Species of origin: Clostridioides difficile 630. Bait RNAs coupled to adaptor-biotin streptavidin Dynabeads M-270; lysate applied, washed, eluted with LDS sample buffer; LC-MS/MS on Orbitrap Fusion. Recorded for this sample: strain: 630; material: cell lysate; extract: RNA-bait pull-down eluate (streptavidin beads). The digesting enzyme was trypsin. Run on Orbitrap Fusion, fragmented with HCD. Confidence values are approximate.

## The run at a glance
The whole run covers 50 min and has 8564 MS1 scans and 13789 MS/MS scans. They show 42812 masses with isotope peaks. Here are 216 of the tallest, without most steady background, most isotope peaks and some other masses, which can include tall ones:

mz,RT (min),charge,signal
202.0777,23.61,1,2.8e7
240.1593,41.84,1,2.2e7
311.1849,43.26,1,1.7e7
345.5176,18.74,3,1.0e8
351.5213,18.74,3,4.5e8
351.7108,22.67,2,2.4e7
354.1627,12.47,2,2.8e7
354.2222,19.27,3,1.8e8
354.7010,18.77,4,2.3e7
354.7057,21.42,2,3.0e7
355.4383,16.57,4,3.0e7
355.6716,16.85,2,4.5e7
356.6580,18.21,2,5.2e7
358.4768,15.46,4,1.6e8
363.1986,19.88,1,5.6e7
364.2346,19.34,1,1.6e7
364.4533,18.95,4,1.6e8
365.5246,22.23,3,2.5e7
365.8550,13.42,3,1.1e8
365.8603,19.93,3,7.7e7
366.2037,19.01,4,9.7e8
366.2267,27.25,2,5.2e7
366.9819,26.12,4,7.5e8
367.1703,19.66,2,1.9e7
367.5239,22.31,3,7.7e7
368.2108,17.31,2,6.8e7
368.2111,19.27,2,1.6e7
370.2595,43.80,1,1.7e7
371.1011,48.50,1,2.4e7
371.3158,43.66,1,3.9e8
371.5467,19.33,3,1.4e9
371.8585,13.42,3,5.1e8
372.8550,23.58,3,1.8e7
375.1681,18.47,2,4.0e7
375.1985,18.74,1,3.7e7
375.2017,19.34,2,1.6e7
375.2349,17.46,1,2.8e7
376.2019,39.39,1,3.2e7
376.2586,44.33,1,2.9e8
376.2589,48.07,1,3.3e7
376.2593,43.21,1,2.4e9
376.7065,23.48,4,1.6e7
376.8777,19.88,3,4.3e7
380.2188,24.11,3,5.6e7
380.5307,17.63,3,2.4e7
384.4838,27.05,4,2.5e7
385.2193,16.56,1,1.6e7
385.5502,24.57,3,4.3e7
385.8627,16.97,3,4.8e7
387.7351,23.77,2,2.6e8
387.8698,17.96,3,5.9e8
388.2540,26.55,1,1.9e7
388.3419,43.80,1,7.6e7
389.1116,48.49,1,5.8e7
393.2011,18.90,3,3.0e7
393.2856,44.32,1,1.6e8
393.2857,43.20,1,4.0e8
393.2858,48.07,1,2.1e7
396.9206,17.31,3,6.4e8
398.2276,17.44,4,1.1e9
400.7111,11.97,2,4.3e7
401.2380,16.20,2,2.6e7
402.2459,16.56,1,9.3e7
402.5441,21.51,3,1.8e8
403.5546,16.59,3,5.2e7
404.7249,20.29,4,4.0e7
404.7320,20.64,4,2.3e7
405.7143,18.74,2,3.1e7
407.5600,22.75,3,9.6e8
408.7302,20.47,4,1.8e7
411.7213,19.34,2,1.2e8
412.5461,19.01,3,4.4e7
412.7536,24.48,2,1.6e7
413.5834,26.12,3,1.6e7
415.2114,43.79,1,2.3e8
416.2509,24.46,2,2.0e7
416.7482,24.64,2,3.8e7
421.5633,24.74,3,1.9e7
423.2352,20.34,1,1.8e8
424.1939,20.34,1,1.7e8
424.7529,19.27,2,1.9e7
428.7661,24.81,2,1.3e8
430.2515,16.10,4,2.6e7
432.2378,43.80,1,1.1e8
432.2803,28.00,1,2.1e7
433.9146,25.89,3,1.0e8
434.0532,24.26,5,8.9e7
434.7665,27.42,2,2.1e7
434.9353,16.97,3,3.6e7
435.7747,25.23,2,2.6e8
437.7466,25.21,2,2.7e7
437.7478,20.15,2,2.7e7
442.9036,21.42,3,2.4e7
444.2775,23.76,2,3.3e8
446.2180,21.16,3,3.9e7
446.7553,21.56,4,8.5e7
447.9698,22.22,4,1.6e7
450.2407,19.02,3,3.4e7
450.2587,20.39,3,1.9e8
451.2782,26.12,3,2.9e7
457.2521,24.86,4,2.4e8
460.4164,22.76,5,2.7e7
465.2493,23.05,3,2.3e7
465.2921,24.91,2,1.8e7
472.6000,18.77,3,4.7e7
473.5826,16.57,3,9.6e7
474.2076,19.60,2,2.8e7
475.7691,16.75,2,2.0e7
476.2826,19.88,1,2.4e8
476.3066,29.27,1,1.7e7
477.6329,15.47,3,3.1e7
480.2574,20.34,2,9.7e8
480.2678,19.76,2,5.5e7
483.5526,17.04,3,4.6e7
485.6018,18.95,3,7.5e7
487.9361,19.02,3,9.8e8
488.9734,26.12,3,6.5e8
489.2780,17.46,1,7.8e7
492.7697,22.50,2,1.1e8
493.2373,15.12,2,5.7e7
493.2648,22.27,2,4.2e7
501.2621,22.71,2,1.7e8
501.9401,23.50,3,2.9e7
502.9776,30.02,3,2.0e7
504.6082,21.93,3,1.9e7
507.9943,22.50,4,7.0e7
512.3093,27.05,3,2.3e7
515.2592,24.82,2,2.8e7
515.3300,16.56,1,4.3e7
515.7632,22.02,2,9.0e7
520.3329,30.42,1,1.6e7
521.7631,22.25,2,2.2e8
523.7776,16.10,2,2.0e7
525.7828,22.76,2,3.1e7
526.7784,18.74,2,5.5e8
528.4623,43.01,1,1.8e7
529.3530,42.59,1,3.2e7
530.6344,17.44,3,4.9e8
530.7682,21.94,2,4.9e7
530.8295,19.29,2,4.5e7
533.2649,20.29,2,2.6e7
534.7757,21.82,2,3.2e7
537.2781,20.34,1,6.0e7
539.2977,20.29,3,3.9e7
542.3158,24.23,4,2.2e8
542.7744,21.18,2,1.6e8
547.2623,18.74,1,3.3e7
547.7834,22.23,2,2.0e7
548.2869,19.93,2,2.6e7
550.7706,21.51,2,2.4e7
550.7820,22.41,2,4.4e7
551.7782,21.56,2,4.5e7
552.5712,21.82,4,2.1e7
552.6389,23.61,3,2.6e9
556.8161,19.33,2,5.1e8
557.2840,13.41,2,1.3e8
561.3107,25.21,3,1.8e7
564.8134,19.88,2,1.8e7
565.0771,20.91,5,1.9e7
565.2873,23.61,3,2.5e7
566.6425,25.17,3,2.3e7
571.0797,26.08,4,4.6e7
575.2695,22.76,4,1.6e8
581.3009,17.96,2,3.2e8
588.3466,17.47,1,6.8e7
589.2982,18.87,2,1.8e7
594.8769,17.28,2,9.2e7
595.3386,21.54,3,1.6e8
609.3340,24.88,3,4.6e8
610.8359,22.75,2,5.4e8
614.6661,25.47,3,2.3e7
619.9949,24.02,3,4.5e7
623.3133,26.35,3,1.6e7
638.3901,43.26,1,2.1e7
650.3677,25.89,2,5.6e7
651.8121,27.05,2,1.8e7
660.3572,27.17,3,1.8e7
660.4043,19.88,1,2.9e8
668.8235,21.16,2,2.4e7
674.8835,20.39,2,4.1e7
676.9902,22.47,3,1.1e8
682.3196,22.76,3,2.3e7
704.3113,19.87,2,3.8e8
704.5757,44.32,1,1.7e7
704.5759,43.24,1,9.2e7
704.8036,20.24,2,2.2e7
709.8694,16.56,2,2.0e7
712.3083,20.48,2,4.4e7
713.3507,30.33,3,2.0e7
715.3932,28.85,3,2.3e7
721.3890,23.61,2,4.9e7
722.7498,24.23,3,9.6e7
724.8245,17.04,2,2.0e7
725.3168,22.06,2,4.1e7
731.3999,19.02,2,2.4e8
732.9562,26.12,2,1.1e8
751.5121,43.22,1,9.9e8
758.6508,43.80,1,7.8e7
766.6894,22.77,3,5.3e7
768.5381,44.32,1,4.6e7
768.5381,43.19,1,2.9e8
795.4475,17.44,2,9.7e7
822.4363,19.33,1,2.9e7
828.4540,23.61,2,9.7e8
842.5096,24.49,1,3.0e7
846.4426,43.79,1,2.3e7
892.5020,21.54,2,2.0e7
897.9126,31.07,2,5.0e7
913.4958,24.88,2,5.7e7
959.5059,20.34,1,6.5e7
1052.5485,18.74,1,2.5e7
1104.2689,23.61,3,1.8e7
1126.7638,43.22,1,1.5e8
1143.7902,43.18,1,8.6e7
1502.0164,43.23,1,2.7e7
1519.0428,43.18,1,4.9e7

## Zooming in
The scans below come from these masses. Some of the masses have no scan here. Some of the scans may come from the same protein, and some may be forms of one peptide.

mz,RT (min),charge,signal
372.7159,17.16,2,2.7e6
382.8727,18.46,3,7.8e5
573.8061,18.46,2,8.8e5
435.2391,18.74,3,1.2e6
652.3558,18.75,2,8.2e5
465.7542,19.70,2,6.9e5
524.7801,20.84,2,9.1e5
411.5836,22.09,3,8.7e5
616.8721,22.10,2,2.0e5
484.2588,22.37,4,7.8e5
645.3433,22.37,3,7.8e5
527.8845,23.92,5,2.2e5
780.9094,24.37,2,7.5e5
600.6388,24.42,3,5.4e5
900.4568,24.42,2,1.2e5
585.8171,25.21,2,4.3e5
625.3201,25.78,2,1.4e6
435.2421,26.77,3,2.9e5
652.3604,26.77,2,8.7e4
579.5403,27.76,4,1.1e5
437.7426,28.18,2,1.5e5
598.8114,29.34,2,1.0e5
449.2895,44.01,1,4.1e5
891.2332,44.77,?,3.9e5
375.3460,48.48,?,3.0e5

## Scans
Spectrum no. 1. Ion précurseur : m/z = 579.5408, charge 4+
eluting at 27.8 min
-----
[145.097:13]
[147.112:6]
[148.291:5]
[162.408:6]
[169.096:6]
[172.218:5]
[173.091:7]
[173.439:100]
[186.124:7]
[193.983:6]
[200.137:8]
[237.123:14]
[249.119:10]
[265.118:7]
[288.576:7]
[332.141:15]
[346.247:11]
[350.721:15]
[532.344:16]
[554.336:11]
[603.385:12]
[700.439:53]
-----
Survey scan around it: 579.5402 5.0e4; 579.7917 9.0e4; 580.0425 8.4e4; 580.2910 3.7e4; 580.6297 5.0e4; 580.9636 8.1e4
Top hit: ATYTM(+15.99)IFDHYEQVPASVAKK
Confidence: good
Lower-ranked matches: none in contention
Source protein: Elongation factor G (fusA, Q18CF4)
Peak assignments:
147.112,y1 +K
346.247,y3 +AK
532.344,y5 +SV
603.385,y6 +A
700.439,y7 +P
350.721,y7(2+)
173.091,b2 +AT
145.097,a2

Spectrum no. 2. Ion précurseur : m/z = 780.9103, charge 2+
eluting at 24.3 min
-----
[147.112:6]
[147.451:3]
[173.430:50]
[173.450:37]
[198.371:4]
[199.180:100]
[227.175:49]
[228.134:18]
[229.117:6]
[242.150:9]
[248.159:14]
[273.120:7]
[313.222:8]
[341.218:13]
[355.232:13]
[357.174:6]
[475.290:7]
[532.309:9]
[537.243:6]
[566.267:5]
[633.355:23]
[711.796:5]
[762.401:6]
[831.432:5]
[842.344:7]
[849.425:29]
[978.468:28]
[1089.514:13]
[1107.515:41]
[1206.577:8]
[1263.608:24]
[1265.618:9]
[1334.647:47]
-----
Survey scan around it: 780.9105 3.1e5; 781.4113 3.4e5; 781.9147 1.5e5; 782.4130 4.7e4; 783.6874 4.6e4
Top hit: IIAGVEESETGNITK
Confidence: firm
Lower-ranked matches: none in contention
Source protein: ABC-type transport system, ATP-binding protein (CD630_14050, Q18BS1)
Peak assignments:
147.112,y1 +K
248.159,y2 +T
475.290,y4 +NI
532.309,y5 +G
633.355,y6 +T
762.401,y7 +E
849.425,y8 +S
978.468,y9 +E
1107.515,y10 +E
1206.577,y11 +V
1263.608,y12 +G
1334.647,y13 +A
227.175,b2 +II
355.232,b4 +AG
831.432,y8-H2O
1089.514,y10-H2O
199.180,a2
228.134,internal NI
229.117,internal VE
242.150,internal IAG
273.120,internal TGN
341.218,internal IAGV
357.174,internal AGVE

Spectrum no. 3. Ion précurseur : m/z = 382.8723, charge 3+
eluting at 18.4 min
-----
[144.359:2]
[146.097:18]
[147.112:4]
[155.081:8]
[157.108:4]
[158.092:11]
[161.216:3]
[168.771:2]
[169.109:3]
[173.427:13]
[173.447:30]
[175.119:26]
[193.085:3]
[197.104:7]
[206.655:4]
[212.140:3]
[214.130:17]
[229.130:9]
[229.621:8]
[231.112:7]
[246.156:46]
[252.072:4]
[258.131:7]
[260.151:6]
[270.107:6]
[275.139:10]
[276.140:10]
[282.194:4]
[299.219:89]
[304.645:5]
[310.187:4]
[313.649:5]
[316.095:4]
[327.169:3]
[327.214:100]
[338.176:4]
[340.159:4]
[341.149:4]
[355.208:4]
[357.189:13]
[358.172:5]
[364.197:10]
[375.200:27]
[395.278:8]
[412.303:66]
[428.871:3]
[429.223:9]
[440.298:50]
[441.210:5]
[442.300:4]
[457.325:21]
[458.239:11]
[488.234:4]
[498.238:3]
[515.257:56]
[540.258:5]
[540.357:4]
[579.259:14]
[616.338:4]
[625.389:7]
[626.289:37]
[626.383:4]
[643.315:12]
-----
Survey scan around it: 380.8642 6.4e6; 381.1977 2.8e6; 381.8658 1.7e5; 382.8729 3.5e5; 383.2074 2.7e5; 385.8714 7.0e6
Top hit: RGLIQGM(+15.99)EAR
Confidence: firm
Lower-ranked matches: none in contention
Source protein: Elongation factor G (fusA, Q18CF4)
Peak assignments:
175.119,y1 +R
246.156,y2 +A
375.200,y3 +E
579.259,y5 +GM(+15.99)
214.130,b2 +RG
327.214,b3 +L
440.298,b4 +I
157.108,y1-H2O
158.092,y1-NH3
229.130,y2-NH3
357.189,y3-H2O
358.172,y3-NH3
515.257,y5-CH4SO
643.315,y6-CH4SO
458.239,y8-H2O(2+)
197.104,b2-NH3
310.187,b3-NH3
212.140,b4-NH3(2+)
299.219,a3
412.303,a4

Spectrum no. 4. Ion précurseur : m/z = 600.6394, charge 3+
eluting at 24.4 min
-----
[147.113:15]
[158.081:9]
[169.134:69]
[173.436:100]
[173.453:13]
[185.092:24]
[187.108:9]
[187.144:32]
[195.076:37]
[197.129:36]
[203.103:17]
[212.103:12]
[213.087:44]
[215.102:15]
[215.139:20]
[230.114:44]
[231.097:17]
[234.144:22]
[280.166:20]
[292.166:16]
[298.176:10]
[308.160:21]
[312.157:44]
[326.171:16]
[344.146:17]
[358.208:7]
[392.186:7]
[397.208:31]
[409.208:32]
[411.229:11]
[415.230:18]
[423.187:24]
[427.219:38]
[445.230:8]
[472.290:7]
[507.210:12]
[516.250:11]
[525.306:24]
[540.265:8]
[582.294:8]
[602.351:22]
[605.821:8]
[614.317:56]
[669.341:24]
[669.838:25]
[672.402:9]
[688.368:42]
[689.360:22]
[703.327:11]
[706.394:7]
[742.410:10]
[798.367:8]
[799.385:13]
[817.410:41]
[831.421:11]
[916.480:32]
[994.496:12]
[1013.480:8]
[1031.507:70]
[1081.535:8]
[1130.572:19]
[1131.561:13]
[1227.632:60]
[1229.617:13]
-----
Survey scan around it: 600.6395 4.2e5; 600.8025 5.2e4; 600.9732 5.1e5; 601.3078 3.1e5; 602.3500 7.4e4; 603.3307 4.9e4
Top hit: ETITQPVDVEYKYSK
Confidence: firm
Lower-ranked matches: none in contention
Source protein: Elongation factor G (fusA, Q18CF4)
Peak assignments:
147.113,y1 +K
234.144,y2 +S
397.208,y3 +Y
525.306,y4 +K
688.368,y5 +Y
817.410,y6 +E
409.208,y6(2+)
916.480,y7 +V
1031.507,y8 +D
1130.572,y9 +V
1227.632,y10 +P
614.317,y10(2+)
231.097,b2 +ET
445.230,b4 +IT
669.341,y11-H2O(2+)
669.838,y11-NH3(2+)
213.087,b2-H2O
326.171,b3-H2O
427.219,b4-H2O
203.103,a2
169.134,internal PV-CO
187.108,internal VD-CO
187.144,internal TI-CO
197.129,internal PV
212.103,internal TQ-H2O
215.102,internal VD
215.139,internal TI
230.114,internal TQ
292.166,internal YK
312.157,internal PVD
344.146,internal DVE
507.210,internal DVEY
540.265,internal PVDVE
703.327,internal PVDVEY

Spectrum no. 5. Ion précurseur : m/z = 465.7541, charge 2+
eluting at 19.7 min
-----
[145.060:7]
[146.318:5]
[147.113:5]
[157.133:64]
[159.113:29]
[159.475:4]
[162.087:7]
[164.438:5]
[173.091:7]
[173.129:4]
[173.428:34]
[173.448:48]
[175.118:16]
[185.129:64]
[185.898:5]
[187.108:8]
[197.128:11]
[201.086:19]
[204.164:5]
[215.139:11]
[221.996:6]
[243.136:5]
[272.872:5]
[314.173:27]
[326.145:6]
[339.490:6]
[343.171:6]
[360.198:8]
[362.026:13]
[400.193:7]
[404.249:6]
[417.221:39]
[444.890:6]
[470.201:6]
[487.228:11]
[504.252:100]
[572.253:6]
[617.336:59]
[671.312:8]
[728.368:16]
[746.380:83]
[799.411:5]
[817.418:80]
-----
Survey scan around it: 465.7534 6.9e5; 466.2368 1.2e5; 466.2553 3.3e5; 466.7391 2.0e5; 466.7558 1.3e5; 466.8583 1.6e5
Top hit: IAELSGGQR
Confidence: firm
Lower-ranked matches: none in contention
Source protein: ABC-type transport system, ATP-binding protein (CD630_14050, Q18BS1)
Peak assignments:
175.118,y1 +R
360.198,y3 +GQ
417.221,y4 +G
504.252,y5 +S
617.336,y6 +L
746.380,y7 +E
817.418,y8 +A
185.129,b2 +IA
314.173,b3 +E
343.171,y3-NH3
400.193,y4-NH3
487.228,y5-NH3
728.368,y7-H2O
799.411,y8-H2O
157.133,a2
145.060,internal SG
173.091,internal AE-CO
201.086,internal AE
215.139,internal EL-CO
243.136,internal EL

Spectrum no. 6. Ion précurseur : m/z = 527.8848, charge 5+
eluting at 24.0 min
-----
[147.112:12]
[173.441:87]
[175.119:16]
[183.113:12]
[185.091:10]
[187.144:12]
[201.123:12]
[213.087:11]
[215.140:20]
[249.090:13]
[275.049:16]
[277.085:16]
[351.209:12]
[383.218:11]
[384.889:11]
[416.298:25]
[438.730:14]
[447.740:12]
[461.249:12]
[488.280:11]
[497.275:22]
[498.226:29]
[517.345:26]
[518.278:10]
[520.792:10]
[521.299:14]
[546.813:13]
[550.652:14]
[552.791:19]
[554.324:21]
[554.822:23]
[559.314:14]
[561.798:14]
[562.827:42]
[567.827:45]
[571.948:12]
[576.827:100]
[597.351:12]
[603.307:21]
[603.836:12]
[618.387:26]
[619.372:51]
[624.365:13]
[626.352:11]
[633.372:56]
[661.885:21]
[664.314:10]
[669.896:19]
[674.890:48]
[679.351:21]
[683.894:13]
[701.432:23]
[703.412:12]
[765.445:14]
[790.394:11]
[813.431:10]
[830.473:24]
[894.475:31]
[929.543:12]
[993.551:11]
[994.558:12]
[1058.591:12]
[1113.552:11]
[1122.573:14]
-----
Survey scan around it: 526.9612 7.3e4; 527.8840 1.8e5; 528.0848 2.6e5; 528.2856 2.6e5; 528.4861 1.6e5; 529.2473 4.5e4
Top hit: none found

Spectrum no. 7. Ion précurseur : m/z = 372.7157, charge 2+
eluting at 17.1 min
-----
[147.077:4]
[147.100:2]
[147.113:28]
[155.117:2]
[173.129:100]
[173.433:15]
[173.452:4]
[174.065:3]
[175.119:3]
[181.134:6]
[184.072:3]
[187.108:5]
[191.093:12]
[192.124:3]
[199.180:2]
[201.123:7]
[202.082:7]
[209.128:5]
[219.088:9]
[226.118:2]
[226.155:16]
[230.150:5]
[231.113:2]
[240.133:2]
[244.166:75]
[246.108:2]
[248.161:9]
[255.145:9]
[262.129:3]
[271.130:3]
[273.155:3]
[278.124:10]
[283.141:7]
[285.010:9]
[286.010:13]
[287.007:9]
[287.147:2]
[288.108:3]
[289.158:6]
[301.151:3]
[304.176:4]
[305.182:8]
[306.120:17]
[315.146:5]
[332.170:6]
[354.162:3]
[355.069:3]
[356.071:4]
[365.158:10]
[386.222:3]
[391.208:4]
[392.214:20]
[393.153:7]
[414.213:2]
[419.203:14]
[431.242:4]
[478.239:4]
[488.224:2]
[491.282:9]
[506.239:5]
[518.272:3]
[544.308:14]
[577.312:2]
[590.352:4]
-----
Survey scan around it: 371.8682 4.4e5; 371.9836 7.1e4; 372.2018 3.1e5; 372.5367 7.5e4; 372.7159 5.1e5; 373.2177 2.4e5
Top hit: TVGGSVPK
Confidence: fair
Lower-ranked matches: none in contention
Source protein: Elongation factor G (fusA, Q18CF4), if the peptide is right
Peak assignments:
147.113,y1 +K
244.166,y2 +P
544.308,y6
201.123,b2 +TV
226.155,y2-H2O
240.133,b3-H2O
173.129,a2
230.150,a3
184.072,internal GGS-H2O
187.108,internal SV
202.082,internal GGS
301.151,internal VGGS

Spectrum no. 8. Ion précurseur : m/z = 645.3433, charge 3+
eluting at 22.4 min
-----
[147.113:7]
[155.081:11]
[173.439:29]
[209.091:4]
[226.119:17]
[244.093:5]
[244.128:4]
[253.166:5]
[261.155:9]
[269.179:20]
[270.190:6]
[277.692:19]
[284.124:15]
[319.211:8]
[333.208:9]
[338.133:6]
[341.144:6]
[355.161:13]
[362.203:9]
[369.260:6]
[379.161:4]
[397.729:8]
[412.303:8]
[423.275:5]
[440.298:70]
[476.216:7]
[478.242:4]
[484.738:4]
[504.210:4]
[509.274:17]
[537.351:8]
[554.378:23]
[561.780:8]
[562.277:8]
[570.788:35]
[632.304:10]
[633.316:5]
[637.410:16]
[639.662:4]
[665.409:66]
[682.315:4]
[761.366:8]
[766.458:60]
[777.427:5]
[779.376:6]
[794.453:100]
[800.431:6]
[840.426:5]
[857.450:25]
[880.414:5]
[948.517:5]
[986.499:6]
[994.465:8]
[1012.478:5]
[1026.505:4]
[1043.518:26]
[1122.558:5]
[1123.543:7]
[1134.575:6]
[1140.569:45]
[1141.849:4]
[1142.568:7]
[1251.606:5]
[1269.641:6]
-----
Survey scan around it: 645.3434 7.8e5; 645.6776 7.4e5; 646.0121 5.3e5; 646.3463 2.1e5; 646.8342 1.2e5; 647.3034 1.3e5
Top hit: IRVAPQEPGEGYKFTNK
Confidence: firm
Lower-ranked matches: none in contention
Source protein: Elongation factor G (fusA, Q18CF4)
Peak assignments:
147.113,y1 +K
261.155,y2 +N
362.203,y3 +T
509.274,y4 +F
800.431,y6 +YK
857.450,y7 +G
986.499,y8 +E
1043.518,y9 +G
1140.569,y10 +P
570.788,y10(2+)
270.190,b2 +IR
369.260,b3 +V
440.298,b4 +A
537.351,b5 +P
269.179,b5(2+)
665.409,b6 +Q
333.208,b6(2+)
794.453,b7 +E
397.729,b7(2+)
948.517,b9 +PG
244.128,y2-NH3
840.426,y7-NH3
1122.558,y10-H2O
1123.543,y10-NH3
561.780,y10-H2O(2+)
562.277,y10-NH3(2+)
1251.606,y11-H2O
253.166,b2-NH3
423.275,b4-NH3
777.427,b7-NH3
412.303,a4
637.410,a6
766.458,a7
639.662,precursor-NH3(3+)
155.081,internal PG
226.119,internal PQ
244.093,internal GEG
284.124,internal EPG
341.144,internal PGEG
355.161,internal PQE
504.210,internal PGEGY
632.304,internal PGEGYK

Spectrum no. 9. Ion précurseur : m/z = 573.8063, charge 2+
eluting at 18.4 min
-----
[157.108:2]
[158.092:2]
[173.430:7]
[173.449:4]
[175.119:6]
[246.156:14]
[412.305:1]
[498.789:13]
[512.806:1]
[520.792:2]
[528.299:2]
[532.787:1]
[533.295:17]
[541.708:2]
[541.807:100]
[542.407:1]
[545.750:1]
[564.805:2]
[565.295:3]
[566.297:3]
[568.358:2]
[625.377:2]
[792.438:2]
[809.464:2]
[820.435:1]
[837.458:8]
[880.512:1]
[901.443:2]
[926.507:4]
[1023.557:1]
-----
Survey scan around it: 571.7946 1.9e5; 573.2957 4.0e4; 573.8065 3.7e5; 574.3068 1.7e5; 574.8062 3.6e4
Top hit: RGLIQGM(+15.99)EAR
Confidence: good
Lower-ranked matches: none in contention
Source protein: Elongation factor G (fusA, Q18CF4)
Peak assignments:
175.119,y1 +R
246.156,y2 +A
568.358,b5
625.377,b6 +G
901.443,b8 +M(+15.99)E
157.108,y1-H2O
158.092,y1-NH3
926.507,y9-CH4SO
837.458,b8-CH4SO
541.807,precursor-CH4SO(2+)
564.805,precursor-H2O(2+)
565.295,precursor-NH3(2+)

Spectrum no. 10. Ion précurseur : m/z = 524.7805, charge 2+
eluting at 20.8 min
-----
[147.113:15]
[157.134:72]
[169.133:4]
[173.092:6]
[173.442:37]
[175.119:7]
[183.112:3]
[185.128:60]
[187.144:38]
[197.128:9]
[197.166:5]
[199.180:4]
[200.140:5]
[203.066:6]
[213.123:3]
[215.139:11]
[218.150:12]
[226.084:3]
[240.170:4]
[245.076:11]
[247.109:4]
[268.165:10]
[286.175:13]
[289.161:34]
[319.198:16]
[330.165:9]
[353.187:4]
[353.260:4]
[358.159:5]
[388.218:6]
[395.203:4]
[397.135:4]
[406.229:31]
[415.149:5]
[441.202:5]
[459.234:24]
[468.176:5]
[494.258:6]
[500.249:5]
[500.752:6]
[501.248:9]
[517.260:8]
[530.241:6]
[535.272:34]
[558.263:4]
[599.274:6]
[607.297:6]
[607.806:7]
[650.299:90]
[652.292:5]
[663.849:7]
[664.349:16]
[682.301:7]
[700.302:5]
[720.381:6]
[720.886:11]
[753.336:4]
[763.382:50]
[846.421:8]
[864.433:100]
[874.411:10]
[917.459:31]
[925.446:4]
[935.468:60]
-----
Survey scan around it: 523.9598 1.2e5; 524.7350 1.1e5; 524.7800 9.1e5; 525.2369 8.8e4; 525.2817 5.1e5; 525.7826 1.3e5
Top hit: IATLDESTAK
Confidence: firm
Lower-ranked matches: none in contention
Source protein: ABC-type transport system, ATP-binding protein (CD630_14050, Q18BS1)
Peak assignments:
147.113,y1 +K
218.150,y2 +A
319.198,y3 +T
406.229,y4 +S
535.272,y5 +E
650.299,y6 +D
763.382,y7 +L
864.433,y8 +T
935.468,y9 +A
185.128,b2 +IA
286.175,b3 +T
200.140,y2-H2O
388.218,y4-H2O
517.260,y5-H2O
846.421,y8-H2O
917.459,y9-H2O
459.234,y9-H2O(2+)
268.165,b3-H2O
157.134,a2
173.092,internal AT
187.144,internal TL-CO
197.128,internal TL-H2O
215.139,internal TL
245.076,internal DE
330.165,internal TLD
358.159,internal LDE

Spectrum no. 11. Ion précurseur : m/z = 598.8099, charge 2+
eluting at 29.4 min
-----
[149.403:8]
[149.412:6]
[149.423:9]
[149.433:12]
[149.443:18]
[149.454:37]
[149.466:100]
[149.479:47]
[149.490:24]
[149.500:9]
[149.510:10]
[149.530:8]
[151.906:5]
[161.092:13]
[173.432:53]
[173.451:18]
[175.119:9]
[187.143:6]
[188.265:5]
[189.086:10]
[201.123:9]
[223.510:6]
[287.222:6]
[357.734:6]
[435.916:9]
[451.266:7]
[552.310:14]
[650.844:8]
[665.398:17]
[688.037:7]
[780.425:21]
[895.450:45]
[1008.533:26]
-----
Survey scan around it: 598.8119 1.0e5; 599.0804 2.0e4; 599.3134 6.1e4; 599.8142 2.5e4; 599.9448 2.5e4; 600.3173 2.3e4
Top hit: STIDDLTYIR
Confidence: firm
Lower-ranked matches: none in contention
Source protein: Cobyric acid synthase (cobQ, Q180T4)
Peak assignments:
175.119,y1 +R
451.266,y3 +YI
552.310,y4 +T
665.398,y5 +L
780.425,y6 +D
895.450,y7 +D
1008.533,y8 +I
189.086,b2 +ST
161.092,a2

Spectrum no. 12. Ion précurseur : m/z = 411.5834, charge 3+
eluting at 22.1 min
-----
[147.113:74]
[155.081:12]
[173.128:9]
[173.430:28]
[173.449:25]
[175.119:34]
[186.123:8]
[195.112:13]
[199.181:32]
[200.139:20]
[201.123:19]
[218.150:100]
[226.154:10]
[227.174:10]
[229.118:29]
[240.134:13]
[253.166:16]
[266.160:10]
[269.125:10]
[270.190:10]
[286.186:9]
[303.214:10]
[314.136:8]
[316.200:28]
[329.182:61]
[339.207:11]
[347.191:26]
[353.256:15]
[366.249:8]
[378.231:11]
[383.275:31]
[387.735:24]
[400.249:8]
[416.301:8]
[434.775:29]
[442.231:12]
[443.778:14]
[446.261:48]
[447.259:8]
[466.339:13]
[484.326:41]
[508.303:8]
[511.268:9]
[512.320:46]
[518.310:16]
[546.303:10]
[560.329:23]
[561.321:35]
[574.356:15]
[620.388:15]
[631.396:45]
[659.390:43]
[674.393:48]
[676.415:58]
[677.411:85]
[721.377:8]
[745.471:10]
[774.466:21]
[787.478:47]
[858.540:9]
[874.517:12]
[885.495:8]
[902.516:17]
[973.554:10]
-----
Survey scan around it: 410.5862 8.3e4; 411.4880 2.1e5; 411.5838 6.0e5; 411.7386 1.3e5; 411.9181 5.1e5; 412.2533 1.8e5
Top hit: LLREFKVEAK
Confidence: firm
Lower-ranked matches: none in contention
Source protein: Elongation factor G (fusA, Q18CF4)
Peak assignments:
147.113,y1 +K
218.150,y2 +A
347.191,y3 +E
446.261,y4 +V
574.356,y5 +K
560.329,y9(2+)
227.174,b2 +LL
383.275,b3 +R
512.320,b4 +E
659.390,b5 +F
787.478,b6 +K
443.778,b7(2+) +V
508.303,b8(2+) +E
200.139,y2-H2O
201.123,y2-NH3
329.182,y3-H2O
366.249,b3-NH3
434.775,b7-H2O(2+)
199.181,a2
484.326,a4
631.396,a5
229.118,internal VE
270.190,internal LR
546.303,internal LREF

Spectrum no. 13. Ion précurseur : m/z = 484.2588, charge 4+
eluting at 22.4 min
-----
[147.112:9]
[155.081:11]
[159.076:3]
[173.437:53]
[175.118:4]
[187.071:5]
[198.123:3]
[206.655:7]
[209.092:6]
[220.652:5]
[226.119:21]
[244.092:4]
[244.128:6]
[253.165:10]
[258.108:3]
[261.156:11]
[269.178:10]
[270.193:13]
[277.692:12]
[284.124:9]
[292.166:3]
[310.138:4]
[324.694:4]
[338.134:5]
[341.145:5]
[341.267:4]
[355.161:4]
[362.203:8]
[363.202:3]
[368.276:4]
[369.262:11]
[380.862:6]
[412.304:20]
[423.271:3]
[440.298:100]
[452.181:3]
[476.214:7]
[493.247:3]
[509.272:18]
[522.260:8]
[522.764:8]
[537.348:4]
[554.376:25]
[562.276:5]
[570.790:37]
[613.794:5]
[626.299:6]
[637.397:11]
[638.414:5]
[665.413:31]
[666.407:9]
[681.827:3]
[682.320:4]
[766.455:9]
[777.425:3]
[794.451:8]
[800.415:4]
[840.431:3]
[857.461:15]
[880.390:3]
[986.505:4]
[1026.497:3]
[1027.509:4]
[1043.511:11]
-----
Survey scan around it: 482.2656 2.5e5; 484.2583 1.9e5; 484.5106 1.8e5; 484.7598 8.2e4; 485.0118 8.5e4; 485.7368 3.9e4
Same neutral mass as scan 8, at another charge and at about the same time. The peaks in common include that scan's y2, y3, y4, y6, y7, y8, y9 and y10(2+).
Top hit: IRVAPQEPGEGYKFTNK
Confidence: firm
Lower-ranked matches: none in contention
Source protein: Elongation factor G (fusA, Q18CF4)
Peak assignments:
147.112,y1 +K
261.156,y2 +N
362.203,y3 +T
509.272,y4 +F
800.415,y6 +YK
857.461,y7 +G
986.505,y8 +E
1043.511,y9 +G
522.260,y9(2+)
570.790,y10(2+) +P
380.862,y10(3+)
270.193,b2 +IR
369.262,b3 +V
440.298,b4 +A
220.652,b4(2+)
537.348,b5 +P
269.178,b5(2+)
665.413,b6 +Q
794.451,b7 +E
244.128,y2-NH3
840.431,y7-NH3
1026.497,y9-NH3
562.276,y10-NH3(2+)
626.299,y11-H2O(2+)
253.165,b2-NH3
423.271,b4-NH3
324.694,b6-NH3(2+)
777.425,b7-NH3
341.267,a3
412.304,a4
766.455,a7
155.081,internal PG
159.076,internal GE-CO
187.071,internal GE
198.123,internal PQ-CO
226.119,internal PQ
244.092,internal GEG
258.108,internal QE
284.124,internal EPG
292.166,internal YK
341.145,internal PGEG
355.161,internal PQE
522.764,y9(2+) M+1
1027.509,y9-NH3 M+1

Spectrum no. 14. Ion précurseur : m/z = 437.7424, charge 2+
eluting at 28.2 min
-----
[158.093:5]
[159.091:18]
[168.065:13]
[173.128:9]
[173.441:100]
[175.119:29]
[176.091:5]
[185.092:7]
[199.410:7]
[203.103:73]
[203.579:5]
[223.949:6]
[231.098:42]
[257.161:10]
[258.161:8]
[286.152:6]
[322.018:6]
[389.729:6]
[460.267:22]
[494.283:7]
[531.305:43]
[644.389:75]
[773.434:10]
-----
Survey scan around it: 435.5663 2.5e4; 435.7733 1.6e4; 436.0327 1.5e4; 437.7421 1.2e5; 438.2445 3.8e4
Top hit: TELAWVR
Confidence: firm
Lower-ranked matches: none in contention
Source protein: ABC-type transport system, ATP-binding protein (CD630_14050, Q18BS1)
Peak assignments:
175.119,y1 +R
460.267,y3 +WV
531.305,y4 +A
644.389,y5 +L
773.434,y6 +E
231.098,b2 +TE
158.093,y1-NH3
257.161,y2-NH3
203.103,a2
159.091,W immonium

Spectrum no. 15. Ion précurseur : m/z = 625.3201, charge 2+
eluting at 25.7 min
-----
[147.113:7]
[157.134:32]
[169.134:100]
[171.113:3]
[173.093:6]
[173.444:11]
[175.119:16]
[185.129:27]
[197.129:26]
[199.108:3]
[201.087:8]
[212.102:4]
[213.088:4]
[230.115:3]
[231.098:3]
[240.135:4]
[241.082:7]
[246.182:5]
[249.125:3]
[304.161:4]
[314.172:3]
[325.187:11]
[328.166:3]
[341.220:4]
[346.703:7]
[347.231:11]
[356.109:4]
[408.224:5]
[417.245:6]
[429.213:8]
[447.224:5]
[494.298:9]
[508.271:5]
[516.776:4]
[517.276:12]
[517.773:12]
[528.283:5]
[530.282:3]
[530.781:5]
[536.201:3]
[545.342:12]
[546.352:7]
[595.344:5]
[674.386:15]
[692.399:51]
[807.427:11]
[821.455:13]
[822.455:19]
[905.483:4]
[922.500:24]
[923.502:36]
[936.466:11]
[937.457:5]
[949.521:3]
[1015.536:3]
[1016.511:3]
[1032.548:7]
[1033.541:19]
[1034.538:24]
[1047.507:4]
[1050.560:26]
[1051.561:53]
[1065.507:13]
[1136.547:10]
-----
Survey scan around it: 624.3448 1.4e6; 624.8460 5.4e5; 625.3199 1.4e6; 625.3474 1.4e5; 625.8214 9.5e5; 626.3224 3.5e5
Top hit: LAEEDPTFTVK
Confidence: firm
Lower-ranked matches: none in contention
Source protein: Elongation factor G (fusA, Q18CF4)
Peak assignments:
147.113,y1 +K
246.182,y2 +V
347.231,y3 +T
494.298,y4 +F
595.344,y5 +T
692.399,y6 +P
346.703,y6(2+)
807.427,y7 +D
936.466,y8 +E
1065.507,y9 +E
1136.547,y10 +A
185.129,b2 +LA
314.172,b3 +E
674.386,y6-H2O
1047.507,y9-H2O
157.134,a2
447.224,internal PTFT

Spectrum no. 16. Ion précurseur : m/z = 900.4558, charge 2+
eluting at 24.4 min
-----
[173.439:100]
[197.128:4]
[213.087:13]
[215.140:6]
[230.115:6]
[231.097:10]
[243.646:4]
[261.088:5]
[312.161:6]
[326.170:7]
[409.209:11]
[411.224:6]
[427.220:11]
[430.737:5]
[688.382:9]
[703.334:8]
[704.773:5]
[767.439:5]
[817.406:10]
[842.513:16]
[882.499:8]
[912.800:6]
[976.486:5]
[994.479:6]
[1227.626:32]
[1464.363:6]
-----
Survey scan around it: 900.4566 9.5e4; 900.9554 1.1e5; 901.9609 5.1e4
The same neutral mass as scan 4, in a different charge state and at about the same time. The peaks in common include that scan's b2, y6 and y10.
Top hit: ETITQPVDVEYKYSK
Confidence: tentative
Lower-ranked matches: none in contention
Source protein: Elongation factor G (fusA, Q18CF4), if the peptide is right
Peak assignments:
817.406,y6
1227.626,y10
231.097,b2 +ET
213.087,b2-H2O
326.170,b3-H2O
427.220,b4-H2O
411.224,internal PVDV
703.334,internal PVDVEY

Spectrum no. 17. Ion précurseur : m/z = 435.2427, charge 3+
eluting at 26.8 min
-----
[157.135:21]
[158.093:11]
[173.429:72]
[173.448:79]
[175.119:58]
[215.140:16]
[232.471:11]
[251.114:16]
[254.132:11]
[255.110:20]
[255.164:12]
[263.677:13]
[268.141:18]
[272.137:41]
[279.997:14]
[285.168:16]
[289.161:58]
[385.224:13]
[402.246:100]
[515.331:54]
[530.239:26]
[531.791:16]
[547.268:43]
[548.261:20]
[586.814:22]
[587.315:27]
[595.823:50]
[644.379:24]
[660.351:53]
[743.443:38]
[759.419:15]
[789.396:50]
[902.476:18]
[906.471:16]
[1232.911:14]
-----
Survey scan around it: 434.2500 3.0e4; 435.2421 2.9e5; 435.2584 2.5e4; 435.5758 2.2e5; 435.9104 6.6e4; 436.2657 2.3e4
Top hit: LQRFDELINR
Confidence: firm
Lower-ranked matches: none in contention
Source protein: ABC-type transport system, ATP-binding protein (CD630_14050, Q18BS1)
Peak assignments:
175.119,y1 +R
289.161,y2 +N
402.246,y3 +I
515.331,y4 +L
644.379,y5 +E
906.471,y7 +FD
531.791,y8(2+) +R
595.823,y9(2+) +Q
660.351,b5
789.396,b6 +E
902.476,b7 +L
158.093,y1-NH3
272.137,y2-NH3
385.224,y3-NH3
586.814,y9-H2O(2+)
587.315,y9-NH3(2+)
285.168,internal QR
547.268,internal QRFD

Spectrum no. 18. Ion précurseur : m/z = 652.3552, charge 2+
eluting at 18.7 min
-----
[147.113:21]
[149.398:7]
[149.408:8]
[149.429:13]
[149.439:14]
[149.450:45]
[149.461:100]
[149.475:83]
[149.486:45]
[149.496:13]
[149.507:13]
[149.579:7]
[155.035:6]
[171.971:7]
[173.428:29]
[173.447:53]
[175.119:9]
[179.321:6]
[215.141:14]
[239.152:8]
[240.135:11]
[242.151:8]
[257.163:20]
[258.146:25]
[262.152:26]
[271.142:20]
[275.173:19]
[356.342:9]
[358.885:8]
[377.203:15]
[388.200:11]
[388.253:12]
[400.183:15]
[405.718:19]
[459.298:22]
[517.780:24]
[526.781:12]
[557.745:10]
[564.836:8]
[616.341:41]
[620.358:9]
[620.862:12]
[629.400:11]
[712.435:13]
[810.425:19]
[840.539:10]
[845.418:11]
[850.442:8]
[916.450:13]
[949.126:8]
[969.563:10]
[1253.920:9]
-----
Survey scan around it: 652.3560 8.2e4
Top hit: AAQEKM(+15.99)GIALQK
Confidence: firm
Lower-ranked matches: none in contention
Source protein: Elongation factor G (fusA, Q18CF4)
Peak assignments:
147.113,y1 +K
275.173,y2 +Q
388.253,y3 +L
459.298,y4 +A
629.400,y6 +GI
271.142,b3 +AAQ
400.183,b4 +E
845.418,b8
916.450,b9 +A
257.163,y2-H2O
258.146,y2-NH3
712.435,y7-CH4SO
620.358,precursor-CH4SO(2+)
620.862,precursor-CH4SO(2+) M+1

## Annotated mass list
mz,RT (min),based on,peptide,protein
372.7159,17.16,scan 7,TVGGSVPK (uncertain),"fusA, if the peptide is right"
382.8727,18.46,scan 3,RGLIQGM(+15.99)EAR,fusA
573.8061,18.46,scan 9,RGLIQGM(+15.99)EAR,fusA
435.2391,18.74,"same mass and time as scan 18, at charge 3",AAQEKM(+15.99)GIALQK,fusA
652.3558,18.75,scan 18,AAQEKM(+15.99)GIALQK,fusA
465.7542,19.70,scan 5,IAELSGGQR,"ABC-type transport system, ATP-binding protein (Q18BS1)"
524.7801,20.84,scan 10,IATLDESTAK,"ABC-type transport system, ATP-binding protein (Q18BS1)"
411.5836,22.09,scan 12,LLREFKVEAK,fusA
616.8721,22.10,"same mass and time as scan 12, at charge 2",LLREFKVEAK,fusA
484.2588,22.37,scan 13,IRVAPQEPGEGYKFTNK,fusA
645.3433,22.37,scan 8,IRVAPQEPGEGYKFTNK,fusA
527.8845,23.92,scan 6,unknown,-
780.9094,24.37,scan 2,IIAGVEESETGNITK,"ABC-type transport system, ATP-binding protein (Q18BS1)"
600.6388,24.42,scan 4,ETITQPVDVEYKYSK,fusA
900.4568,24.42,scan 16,ETITQPVDVEYKYSK (uncertain),"fusA, if the peptide is right"
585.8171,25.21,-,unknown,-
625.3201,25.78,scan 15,LAEEDPTFTVK,fusA
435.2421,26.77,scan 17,LQRFDELINR,"ABC-type transport system, ATP-binding protein (Q18BS1)"
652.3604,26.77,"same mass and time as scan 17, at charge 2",LQRFDELINR,"ABC-type transport system, ATP-binding protein (Q18BS1)"
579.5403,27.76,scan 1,ATYTM(+15.99)IFDHYEQVPASVAKK,fusA
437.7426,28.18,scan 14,TELAWVR,"ABC-type transport system, ATP-binding protein (Q18BS1)"
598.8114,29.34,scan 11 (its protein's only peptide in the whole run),STIDDLTYIR,cobQ (rests on one peptide)
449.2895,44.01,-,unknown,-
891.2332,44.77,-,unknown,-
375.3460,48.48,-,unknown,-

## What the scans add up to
- Scans 1, 3, 4, 8, 9, 12, 13, 15 and 18: 7 peptides of Elongation factor G (fusA, Q18CF4). These scans cover residues 416-438, 463-472, 482-496, 509-525, 625-634 and 664-683 of its 688 residues. Scans 7 and 16 may belong here too.
- Scans 2, 5, 10, 14 and 17: 5 peptides of ABC-type transport system, ATP-binding protein (CD630_14050, Q18BS1). These scans cover residues 48-62, 155-163, 266-272, 286-295 and 587-596 of its 639 residues.